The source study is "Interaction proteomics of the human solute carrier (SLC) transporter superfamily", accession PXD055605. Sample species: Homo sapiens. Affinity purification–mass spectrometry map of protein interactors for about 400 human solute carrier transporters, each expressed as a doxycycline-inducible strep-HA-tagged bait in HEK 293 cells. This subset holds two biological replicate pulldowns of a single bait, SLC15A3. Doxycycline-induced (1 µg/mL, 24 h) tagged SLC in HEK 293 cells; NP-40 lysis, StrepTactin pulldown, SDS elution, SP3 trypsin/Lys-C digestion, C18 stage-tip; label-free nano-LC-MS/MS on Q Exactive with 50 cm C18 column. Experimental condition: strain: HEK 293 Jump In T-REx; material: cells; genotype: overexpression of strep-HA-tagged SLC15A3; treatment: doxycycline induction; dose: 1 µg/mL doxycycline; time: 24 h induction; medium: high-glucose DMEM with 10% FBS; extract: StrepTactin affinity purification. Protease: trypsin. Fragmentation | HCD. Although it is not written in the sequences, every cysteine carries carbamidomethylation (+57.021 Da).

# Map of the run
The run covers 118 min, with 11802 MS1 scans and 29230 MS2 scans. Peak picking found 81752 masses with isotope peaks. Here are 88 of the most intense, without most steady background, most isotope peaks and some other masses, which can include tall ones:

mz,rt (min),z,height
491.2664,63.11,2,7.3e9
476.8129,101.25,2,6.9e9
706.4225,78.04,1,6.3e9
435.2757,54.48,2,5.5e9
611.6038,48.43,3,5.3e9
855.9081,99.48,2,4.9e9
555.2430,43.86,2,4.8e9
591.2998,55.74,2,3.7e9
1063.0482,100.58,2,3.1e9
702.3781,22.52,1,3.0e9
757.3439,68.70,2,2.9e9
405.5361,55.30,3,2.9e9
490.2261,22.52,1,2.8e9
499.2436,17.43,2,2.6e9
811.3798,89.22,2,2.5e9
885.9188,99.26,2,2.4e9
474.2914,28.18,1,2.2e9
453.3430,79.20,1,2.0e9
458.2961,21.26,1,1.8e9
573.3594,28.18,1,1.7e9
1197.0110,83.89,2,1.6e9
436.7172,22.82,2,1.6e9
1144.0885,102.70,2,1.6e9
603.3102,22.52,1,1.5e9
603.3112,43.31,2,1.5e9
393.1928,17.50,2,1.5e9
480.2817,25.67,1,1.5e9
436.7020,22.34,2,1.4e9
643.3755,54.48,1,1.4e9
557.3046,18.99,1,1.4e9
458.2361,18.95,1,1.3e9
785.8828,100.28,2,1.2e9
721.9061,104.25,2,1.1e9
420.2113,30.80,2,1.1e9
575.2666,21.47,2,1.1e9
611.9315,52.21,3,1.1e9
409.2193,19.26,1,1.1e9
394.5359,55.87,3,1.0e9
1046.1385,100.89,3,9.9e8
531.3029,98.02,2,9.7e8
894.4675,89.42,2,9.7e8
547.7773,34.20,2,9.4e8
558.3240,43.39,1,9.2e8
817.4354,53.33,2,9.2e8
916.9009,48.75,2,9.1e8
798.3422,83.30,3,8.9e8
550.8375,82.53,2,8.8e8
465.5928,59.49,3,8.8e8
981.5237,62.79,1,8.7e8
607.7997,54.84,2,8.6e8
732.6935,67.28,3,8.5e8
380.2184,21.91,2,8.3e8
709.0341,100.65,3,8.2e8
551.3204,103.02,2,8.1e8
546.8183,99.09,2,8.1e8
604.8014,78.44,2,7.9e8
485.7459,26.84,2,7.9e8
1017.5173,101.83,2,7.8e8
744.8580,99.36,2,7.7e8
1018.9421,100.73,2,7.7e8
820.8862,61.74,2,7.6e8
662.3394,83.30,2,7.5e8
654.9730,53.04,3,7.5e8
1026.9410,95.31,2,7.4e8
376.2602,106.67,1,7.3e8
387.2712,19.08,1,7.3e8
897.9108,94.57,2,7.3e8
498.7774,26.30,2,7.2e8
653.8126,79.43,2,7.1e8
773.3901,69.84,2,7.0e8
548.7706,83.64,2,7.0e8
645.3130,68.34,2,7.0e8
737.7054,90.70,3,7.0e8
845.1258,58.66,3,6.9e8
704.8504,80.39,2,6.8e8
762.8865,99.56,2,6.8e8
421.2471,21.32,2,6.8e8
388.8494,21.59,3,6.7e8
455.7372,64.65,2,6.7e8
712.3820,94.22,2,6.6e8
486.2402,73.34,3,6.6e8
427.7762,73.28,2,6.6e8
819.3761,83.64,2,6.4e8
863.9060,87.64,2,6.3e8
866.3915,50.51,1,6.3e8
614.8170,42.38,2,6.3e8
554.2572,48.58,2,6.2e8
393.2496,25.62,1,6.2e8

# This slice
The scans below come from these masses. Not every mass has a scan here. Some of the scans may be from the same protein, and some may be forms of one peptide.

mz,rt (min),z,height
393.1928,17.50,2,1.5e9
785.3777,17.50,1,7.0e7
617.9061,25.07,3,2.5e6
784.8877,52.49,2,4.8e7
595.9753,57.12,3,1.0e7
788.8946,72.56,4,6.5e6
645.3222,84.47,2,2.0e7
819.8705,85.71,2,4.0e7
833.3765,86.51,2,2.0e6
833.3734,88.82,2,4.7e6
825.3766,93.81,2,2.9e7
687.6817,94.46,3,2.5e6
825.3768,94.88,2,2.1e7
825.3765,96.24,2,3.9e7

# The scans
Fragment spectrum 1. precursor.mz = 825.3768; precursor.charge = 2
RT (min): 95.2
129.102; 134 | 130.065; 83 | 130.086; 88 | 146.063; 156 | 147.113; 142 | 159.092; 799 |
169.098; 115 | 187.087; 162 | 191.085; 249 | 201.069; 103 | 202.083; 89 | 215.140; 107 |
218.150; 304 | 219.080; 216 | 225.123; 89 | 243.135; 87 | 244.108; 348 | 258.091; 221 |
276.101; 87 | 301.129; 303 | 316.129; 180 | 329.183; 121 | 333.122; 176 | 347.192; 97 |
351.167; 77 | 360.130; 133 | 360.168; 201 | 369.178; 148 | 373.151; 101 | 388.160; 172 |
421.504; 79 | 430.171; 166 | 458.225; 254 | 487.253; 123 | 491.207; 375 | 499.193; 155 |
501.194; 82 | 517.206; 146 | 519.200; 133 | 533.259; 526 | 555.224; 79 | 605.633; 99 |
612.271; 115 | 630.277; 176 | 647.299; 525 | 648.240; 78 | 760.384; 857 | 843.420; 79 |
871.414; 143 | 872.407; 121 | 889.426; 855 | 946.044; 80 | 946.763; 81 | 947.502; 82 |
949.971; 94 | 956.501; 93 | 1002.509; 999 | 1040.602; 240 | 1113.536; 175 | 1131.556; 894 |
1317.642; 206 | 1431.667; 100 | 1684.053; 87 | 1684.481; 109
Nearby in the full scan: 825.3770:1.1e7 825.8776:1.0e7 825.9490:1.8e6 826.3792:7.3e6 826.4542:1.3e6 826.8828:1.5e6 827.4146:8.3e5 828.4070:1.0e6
Ion assignments: 147.113 y1, 218.150 y2, 347.192 y3, 533.259 y5, 647.299 y6, 760.384 y7, 889.426 y8, 1002.509 y9, 1131.556 y10, 1317.642 y11, 1431.667 y13, 219.080 b2, 276.101 b3, 333.122 b4, 519.200 b5, 648.240 b6, 129.102 y1-H2O, 130.086 y1-NH3, 329.183 y3-H2O, 458.225 y4-H2O, 630.277 y6-NH3, 871.414 y8-H2O, 872.407 y8-NH3, 1113.536 y10-H2O, 201.069 b2-H2O, 258.091 b3-H2O, 501.194 b5-H2O, 191.085 a2, 491.207 a5, 202.083 internal-SGG, 215.140 internal-EL-CO, 225.123 internal-EL-H2O, 243.135 internal-EL, 244.108 internal-GW, 301.129 internal-GGW, 316.129 internal-WE, 373.151 internal-GWE, 388.160 internal-SGGW, 430.171 internal-GGWE, 159.092 immonium W
Possible identities:
- MSGGWELELNGT(fo)EAK | 0.90

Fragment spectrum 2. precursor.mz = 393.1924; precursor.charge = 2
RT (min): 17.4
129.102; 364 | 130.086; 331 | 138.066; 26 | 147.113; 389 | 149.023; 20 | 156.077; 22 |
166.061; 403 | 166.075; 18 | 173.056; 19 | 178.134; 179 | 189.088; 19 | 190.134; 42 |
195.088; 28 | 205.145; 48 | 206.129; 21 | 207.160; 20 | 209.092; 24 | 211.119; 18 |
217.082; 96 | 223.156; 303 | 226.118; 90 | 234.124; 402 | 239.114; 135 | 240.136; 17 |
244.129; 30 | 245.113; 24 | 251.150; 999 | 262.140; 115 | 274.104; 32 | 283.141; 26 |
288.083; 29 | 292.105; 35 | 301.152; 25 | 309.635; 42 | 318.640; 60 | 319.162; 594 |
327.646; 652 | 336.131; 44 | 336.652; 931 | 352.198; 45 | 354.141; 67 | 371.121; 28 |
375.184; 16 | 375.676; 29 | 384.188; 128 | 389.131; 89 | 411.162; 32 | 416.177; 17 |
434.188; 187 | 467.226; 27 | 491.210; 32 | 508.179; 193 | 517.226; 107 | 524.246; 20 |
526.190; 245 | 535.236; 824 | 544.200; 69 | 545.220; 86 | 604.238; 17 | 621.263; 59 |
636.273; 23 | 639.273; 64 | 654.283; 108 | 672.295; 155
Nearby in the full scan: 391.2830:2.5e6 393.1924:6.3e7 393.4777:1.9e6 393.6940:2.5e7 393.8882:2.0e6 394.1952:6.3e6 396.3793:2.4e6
Ion assignments: 147.113 y1, 262.140 y2, 319.162 y3, 434.188 y4, 535.236 y5, 672.295 y6, 336.652 y6++, 251.150 b2, 352.198 b3, 467.226 b4, 524.246 b5, 639.273 b6, 129.102 y1-H2O, 130.086 y1-NH3, 244.129 y2-H2O, 245.113 y2-NH3, 301.152 y3-H2O, 416.177 y4-H2O, 517.226 y5-H2O, 654.283 y6-H2O, 327.646 y6-H2O++, 621.263 b6-H2O, 223.156 a2, 384.188 precursor-H2O++, 173.056 internal-DG, 189.088 internal-TD-CO, 211.119 internal-HT-CO, 217.082 internal-TD, 239.114 internal-HT, 274.104 internal-TDG, 288.083 internal-DGD, 336.131 internal-HTD-H2O, 354.141 internal-HTD, 389.131 internal-TDGD, 411.162 internal-HTDG
Possible identities:
- LHTDGDK | 0.99

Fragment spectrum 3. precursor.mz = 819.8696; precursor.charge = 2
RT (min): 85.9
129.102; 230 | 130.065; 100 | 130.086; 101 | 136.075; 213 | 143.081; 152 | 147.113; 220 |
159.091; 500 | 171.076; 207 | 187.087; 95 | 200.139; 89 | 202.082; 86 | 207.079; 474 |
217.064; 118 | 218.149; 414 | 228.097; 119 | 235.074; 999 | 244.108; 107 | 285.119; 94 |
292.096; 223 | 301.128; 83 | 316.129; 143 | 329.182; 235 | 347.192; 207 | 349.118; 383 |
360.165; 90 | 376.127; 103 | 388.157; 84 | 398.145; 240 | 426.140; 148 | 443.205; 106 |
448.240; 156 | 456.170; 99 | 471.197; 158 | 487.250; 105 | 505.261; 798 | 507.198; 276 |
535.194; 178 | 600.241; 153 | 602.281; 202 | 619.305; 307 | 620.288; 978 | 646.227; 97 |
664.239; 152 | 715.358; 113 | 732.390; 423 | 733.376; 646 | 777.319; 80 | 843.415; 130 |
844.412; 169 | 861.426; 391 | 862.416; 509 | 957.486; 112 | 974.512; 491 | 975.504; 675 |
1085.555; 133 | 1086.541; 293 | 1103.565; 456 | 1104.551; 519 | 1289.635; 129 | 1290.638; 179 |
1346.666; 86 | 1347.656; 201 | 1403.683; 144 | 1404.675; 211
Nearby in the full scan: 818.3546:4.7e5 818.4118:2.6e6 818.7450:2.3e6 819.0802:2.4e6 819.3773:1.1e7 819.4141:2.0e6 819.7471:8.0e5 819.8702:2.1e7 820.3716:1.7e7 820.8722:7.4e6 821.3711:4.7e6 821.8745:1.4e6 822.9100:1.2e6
Compared with scan 1, the neutral mass is about 11.01 Da lighter. The peaks in common include scan 1's y1, y2 and y3.
Ion assignments: 147.113 y1, 218.149 y2, 347.192 y3, 448.240 y4, 505.261 y5, 620.288 y6, 733.376 y7, 862.416 y8, 975.504 y9, 1104.551 y10, 1290.638 y11, 1347.656 y12, 1404.675 y13, 235.074 b2, 292.096 b3, 349.118 b4, 535.194 b5, 664.239 b6, 777.319 b7, 129.102 y1-H2O, 130.086 y1-NH3, 200.139 y2-H2O, 329.182 y3-H2O, 487.250 y5-H2O, 602.281 y6-H2O, 715.358 y7-H2O, 844.412 y8-H2O, 957.486 y9-H2O, 1086.541 y10-H2O, 171.076 b2-CH4SO, 217.064 b2-H2O, 228.097 b3-CH4SO, 285.119 b4-CH4SO, 471.197 b5-CH4SO, 600.241 b6-CH4SO, 646.227 b6-H2O, 207.079 a2, 507.198 a5, 202.082 internal-SGG, 244.108 internal-GW, 301.128 internal-GGW, 316.129 internal-WE, 159.091 immonium W
Possible identities:
- M(ox)SGGWELELN(deam)GTEAK | 0.90

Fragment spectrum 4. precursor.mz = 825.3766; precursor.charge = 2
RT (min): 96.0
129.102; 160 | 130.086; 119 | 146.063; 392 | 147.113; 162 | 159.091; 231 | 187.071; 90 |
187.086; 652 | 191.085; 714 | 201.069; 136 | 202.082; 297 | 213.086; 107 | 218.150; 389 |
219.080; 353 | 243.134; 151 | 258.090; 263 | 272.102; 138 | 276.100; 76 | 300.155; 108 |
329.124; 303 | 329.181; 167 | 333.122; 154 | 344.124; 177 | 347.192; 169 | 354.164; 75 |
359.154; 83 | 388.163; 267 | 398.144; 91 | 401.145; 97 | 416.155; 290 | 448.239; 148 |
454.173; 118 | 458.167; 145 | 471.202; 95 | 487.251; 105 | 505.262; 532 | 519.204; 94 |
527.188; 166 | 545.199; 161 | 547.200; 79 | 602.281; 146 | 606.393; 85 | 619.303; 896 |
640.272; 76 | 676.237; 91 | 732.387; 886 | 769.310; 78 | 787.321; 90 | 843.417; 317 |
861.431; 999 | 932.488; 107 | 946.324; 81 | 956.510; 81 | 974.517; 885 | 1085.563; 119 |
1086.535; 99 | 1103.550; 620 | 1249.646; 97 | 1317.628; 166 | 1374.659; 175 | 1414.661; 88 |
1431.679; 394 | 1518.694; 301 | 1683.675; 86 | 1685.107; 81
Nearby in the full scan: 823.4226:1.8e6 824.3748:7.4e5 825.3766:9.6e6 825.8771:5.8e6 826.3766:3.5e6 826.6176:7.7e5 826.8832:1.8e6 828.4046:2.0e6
Ion assignments: no assignments
Possible identities: unidentified

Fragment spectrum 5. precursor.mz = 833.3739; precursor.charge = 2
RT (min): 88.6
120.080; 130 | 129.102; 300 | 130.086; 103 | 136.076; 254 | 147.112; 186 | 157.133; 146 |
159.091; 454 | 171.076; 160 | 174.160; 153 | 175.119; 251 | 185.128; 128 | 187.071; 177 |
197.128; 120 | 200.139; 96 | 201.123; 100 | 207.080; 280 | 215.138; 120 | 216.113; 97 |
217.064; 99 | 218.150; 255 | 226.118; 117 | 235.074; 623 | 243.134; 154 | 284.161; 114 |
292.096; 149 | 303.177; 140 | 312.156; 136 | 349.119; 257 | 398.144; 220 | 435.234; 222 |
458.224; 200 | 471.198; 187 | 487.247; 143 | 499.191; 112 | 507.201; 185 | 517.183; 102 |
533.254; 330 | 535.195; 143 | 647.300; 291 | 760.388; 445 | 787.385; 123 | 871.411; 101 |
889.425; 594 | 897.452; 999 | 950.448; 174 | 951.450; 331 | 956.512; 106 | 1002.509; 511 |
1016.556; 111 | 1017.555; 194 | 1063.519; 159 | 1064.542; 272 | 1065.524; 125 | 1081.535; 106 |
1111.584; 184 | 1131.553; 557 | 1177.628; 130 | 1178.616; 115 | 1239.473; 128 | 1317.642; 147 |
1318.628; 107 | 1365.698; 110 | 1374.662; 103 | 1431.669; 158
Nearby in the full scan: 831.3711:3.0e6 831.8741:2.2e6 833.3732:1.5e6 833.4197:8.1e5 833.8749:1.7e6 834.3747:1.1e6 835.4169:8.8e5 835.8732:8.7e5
Against scan 1, the neutral mass is about 15.99 Da heavier. Recurring here: that scan's y5, y6, y7, y8, y9, y10, y11 and y13. Shifted by that mass: that scan's b2 to 235.074, b3 to 292.096, b4 to 349.119, b5 to 535.195.
Ion assignments: 147.112 y1, 218.150 y2, 533.254 y5, 647.300 y6, 760.388 y7, 889.425 y8, 1002.509 y9, 1131.553 y10, 1317.642 y11, 1374.662 y12, 1431.669 y13, 235.074 b2, 292.096 b3, 349.119 b4, 535.195 b5, 129.102 y1-H2O, 130.086 y1-NH3, 200.139 y2-H2O, 201.123 y2-NH3, 458.224 y4-H2O, 871.411 y8-H2O, 171.076 b2-CH4SO, 217.064 b2-H2O, 471.198 b5-CH4SO, 517.183 b5-H2O, 207.080 a2, 507.201 a5, 187.071 internal-GT(fo), 215.138 internal-EL-CO, 243.134 internal-EL, 159.091 immonium W
Possible identities:
- M(ox)SGGWELELNGT(fo)EAK | 0.85

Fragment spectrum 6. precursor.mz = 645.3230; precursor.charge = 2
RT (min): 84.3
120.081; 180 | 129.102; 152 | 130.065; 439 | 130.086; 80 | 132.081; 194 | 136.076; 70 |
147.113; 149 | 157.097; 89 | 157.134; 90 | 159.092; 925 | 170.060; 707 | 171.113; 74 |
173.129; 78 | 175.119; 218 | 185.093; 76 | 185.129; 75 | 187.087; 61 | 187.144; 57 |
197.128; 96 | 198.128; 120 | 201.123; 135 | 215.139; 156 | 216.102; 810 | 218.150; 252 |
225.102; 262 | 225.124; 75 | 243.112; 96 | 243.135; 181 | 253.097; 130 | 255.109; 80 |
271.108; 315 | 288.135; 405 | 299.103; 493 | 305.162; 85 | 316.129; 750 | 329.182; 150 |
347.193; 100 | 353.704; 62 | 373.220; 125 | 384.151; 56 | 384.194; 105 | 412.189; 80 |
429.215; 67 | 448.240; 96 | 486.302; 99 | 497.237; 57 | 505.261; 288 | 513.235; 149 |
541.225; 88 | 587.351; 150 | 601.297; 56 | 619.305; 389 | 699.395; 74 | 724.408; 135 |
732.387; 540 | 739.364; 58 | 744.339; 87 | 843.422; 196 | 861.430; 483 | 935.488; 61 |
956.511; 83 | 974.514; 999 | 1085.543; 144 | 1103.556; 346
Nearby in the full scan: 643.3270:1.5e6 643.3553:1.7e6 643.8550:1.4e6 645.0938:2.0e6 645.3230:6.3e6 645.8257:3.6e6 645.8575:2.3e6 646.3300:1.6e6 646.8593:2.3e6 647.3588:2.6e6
Compared with scan 1, this peptide measures about 360.11 Da lighter. Shared peaks include that scan's y1, y2 and y3.
Ion assignments: 147.113 y1, 218.150 y2, 347.193 y3, 448.240 y4, 505.261 y5, 619.305 y6, 732.387 y7, 861.430 y8, 974.514 y9, 1103.556 y10, 316.129 b2, 429.215 b3, 129.102 y1-H2O, 130.086 y1-NH3, 201.123 y2-NH3, 329.182 y3-H2O, 601.297 y6-H2O, 843.422 y8-H2O, 956.511 y9-H2O, 1085.543 y10-H2O, 288.135 a2, 215.139 internal-EL-CO, 225.124 internal-EL-H2O, 243.135 internal-EL, 159.092 immonium W
Possible identities:
- WELELNGTEAK | 0.99

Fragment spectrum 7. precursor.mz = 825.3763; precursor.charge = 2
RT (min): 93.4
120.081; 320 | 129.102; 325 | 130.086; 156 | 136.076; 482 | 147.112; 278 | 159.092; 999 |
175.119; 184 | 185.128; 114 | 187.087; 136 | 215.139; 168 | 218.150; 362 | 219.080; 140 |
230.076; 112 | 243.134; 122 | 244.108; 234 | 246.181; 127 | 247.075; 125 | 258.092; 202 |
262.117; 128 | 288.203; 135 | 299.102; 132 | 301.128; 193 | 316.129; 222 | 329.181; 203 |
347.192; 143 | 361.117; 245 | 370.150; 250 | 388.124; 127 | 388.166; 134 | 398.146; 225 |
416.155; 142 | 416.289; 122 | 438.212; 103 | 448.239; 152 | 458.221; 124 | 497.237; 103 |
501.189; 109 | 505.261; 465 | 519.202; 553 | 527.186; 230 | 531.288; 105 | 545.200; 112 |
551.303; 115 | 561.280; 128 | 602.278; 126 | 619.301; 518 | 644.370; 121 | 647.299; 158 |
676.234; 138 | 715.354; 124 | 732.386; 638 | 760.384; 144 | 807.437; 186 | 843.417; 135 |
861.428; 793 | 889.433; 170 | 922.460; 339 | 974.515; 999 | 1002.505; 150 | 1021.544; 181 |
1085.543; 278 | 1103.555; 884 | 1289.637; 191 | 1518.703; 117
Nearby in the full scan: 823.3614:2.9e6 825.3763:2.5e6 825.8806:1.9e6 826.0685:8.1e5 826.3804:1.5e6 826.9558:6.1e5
Same precursor as scan 1, but 2 min earlier. A modification may sit on another residue here, which would move the fragments between the two sites. Recurring here: scan 1's y1, y2 and y3.
Ion assignments: 147.112 y1, 218.150 y2, 347.192 y3, 448.239 y4, 505.261 y5, 619.301 y6, 732.386 y7, 861.428 y8, 974.515 y9, 1103.555 y10, 1289.637 y11, 1518.703 y14, 247.075 b2, 361.117 b4, 676.234 b6, 129.102 y1-H2O, 130.086 y1-NH3, 329.181 y3-H2O, 602.278 y6-NH3, 715.354 y7-NH3, 843.417 y8-H2O, 1085.543 y10-H2O, 219.080 a2, 215.139 internal-EL-CO, 230.076 internal-S(fo)GG, 243.134 internal-EL, 244.108 internal-GW, 301.128 internal-GGW, 316.129 internal-WE, 416.155 internal-S(fo)GGW, 159.092 immonium W
Possible identities:
- MS(fo)GGWELELNGTEAK | 0.70
- (fo)-MSGGWELELNGTEAK | 0.05
Same sequence; the site is what is uncertain.

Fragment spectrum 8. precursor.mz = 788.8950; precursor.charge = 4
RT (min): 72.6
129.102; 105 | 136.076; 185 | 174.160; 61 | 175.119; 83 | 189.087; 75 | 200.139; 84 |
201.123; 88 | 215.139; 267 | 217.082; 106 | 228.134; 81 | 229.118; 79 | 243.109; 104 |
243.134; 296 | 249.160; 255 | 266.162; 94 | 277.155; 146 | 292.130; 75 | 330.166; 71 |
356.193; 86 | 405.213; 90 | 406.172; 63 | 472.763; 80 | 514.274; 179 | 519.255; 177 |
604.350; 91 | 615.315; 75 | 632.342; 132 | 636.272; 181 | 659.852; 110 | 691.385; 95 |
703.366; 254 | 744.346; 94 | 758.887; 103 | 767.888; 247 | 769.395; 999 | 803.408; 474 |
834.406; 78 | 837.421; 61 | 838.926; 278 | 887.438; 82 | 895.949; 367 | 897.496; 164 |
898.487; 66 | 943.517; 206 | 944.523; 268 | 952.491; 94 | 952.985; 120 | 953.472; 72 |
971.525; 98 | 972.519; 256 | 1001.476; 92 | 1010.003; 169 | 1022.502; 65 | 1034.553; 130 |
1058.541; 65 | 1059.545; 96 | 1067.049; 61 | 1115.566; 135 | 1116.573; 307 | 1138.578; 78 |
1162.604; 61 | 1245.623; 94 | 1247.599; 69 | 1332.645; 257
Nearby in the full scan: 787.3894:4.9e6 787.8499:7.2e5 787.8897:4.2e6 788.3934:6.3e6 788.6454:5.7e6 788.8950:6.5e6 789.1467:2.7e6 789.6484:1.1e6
Ion assignments: no assignments
Possible identities: not identified

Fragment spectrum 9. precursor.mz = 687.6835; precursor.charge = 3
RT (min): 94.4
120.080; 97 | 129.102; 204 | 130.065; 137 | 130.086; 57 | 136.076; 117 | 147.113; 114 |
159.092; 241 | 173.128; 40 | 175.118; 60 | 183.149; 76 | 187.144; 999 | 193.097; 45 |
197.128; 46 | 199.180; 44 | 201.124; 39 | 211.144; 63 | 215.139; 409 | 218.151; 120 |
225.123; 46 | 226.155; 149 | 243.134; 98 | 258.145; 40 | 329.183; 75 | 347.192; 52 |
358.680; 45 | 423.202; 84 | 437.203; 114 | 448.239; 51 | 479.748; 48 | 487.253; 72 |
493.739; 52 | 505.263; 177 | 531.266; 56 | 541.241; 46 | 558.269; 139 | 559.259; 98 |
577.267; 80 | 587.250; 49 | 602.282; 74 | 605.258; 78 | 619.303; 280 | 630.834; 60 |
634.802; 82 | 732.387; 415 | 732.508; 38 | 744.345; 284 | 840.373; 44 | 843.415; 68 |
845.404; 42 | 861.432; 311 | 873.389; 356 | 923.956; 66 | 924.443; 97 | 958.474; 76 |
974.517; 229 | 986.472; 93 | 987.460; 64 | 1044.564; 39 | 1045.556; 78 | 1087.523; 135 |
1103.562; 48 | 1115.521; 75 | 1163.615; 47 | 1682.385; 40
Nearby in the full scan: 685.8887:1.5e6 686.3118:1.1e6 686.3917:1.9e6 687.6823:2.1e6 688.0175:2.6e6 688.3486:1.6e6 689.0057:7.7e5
Compared with scan 6, this peptide measures about 771.40 Da heavier. The peaks in common include scan 6's y3, y4, y5, y6, y7, y8, y9 and y10. Shifted by that mass: scan 6's b2 to 1087.523 (b10 here).
Ion assignments: 147.113 y1, 218.151 y2, 347.192 y3, 448.239 y4, 505.263 y5, 619.303 y6, 732.387 y7, 861.432 y8, 974.517 y9, 1103.562 y10, 923.956 y17++, 215.139 b2, 958.474 b9, 479.748 b9++, 1087.523 b10, 129.102 y1-H2O, 130.086 y1-NH3, 201.124 y2-NH3, 329.183 y3-H2O, 487.253 y5-H2O, 602.282 y6-NH3, 843.415 y8-H2O, 197.128 b2-H2O, 187.144 a2, 183.149 internal-LP-CO, 211.144 internal-LP, 225.123 internal-EL-H2O, 226.155 internal-PK, 243.134 internal-EL, 558.269 internal-PKMSGG, 159.092 immonium W
Possible identities:
- TLPKMSGGWELELNGTEAK | 0.99

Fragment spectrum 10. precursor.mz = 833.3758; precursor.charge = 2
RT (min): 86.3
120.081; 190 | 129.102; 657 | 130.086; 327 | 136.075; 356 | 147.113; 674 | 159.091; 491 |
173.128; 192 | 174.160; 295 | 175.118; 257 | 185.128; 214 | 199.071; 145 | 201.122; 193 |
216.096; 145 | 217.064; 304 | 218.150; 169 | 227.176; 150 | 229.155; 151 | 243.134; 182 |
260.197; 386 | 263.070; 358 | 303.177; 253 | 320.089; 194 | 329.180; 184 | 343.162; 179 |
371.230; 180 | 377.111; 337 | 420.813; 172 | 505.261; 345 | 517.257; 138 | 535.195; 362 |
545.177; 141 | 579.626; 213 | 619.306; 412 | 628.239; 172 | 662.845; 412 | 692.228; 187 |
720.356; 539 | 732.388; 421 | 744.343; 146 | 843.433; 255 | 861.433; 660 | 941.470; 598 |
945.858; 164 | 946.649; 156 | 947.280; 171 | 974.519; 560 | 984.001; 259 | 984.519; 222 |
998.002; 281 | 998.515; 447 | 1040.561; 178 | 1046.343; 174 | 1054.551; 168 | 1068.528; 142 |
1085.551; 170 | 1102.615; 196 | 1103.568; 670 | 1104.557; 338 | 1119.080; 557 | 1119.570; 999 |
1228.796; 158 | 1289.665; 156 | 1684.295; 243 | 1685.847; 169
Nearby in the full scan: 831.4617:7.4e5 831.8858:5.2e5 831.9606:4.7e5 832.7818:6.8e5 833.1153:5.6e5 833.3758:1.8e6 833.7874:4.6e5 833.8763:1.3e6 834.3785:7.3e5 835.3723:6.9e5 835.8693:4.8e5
Relative to scan 3, this peptide measures about 27.01 Da heavier. The peaks in common include scan 3's y1, y2 and y5.
Ion assignments: 147.113 y1, 218.150 y2, 505.261 y5, 619.306 y6, 732.388 y7, 861.433 y8, 974.519 y9, 1103.568 y10, 263.070 b2, 320.089 b3, 377.111 b4, 692.228 b6, 129.102 y1-H2O, 130.086 y1-NH3, 201.122 y2-NH3, 329.180 y3-H2O, 843.433 y8-H2O, 1085.551 y10-H2O, 199.071 b2-CH4SO, 545.177 b5-H2O, 628.239 b6-CH4SO, 159.091 immonium W
Possible identities:
- M(ox)S(fo)GGWELELNGTEAK | 0.75
- (fo)-M(ox)SGGWELELNGTEAK | 0.15
Same sequence; the site is what is uncertain.

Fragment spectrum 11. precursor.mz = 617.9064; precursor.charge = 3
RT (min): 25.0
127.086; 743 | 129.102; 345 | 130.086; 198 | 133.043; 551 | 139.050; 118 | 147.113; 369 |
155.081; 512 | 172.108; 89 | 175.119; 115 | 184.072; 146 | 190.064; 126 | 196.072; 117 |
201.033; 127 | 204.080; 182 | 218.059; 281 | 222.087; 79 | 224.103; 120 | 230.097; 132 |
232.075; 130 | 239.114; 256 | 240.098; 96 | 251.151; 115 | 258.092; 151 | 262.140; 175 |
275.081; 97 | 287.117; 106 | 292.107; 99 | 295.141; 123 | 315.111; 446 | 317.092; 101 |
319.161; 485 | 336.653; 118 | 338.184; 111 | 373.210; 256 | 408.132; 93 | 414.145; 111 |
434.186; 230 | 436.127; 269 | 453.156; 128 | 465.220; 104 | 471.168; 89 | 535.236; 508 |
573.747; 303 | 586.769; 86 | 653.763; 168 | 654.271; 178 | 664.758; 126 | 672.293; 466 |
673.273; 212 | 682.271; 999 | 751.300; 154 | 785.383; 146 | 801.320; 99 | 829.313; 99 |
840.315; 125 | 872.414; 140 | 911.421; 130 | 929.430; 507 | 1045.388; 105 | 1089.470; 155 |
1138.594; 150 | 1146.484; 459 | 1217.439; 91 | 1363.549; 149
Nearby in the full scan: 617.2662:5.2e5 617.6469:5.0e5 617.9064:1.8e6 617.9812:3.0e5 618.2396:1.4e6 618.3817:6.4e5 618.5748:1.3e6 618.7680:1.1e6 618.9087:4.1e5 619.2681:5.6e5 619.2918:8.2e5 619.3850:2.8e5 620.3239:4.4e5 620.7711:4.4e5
Compared with scan 2, this peptide measures about 1066.33 Da heavier. Shared peaks include scan 2's y1, y2, y3, y4, y5, y6 and y6++.
Ion assignments: 147.113 y1, 262.140 y2, 319.161 y3, 434.186 y4, 535.236 y5, 672.293 y6, 336.653 y6++, 785.383 y7, 872.414 y8, 929.430 y9, 465.220 y9++, 1089.470 y10, 1146.484 y11, 573.747 y11++, 653.763 y12++, 1363.549 y13, 682.271 y13++, 258.092 b2, 129.102 y1-H2O, 130.086 y1-NH3, 911.421 y9-H2O, 673.273 y13-H2O++, 230.097 a2, 190.064 internal-CG-CO, 204.080 internal-CA-CO, 218.059 internal-CG, 232.075 internal-CA, 239.114 internal-HT, 251.151 internal-LH, 275.081 internal-GCG, 338.184 internal-SLH, 133.043 immonium C(cam)
Possible identities:
- PCACGCGCGSLHTDGDK | 0.90

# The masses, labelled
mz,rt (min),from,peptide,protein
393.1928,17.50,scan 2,LHTDGDK,C1QBP
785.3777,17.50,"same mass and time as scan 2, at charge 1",LHTDGDK,C1QBP
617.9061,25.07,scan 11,PCACGCGCGSLHTDGDK,C1QBP
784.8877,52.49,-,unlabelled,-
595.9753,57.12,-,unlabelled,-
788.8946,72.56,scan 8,unlabelled,-
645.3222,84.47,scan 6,WELELNGTEAK,C1QBP
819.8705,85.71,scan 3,M(ox)SGGWELELN(deam)GTEAK,C1QBP
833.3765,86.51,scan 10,M(ox)S(fo)GGWELELNGTEAK (site uncertain),C1QBP
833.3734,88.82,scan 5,M(ox)SGGWELELNGT(fo)EAK,C1QBP
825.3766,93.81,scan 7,MS(fo)GGWELELNGTEAK (uncertain),"C1QBP, if the peptide is right"
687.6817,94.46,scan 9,TLPKMSGGWELELNGTEAK,C1QBP
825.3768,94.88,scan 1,MSGGWELELNGT(fo)EAK,C1QBP
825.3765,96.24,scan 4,unlabelled,-

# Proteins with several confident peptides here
- Scans 1, 2, 3, 5, 6, 9, 10 and 11: 5 peptides of Complement component 1 Q subcomponent-binding protein, mitochondrial (C1QBP, Q07021). These scans cover residues 64-80 and 101-119 of its 282 residues. Scan 7 may belong here too.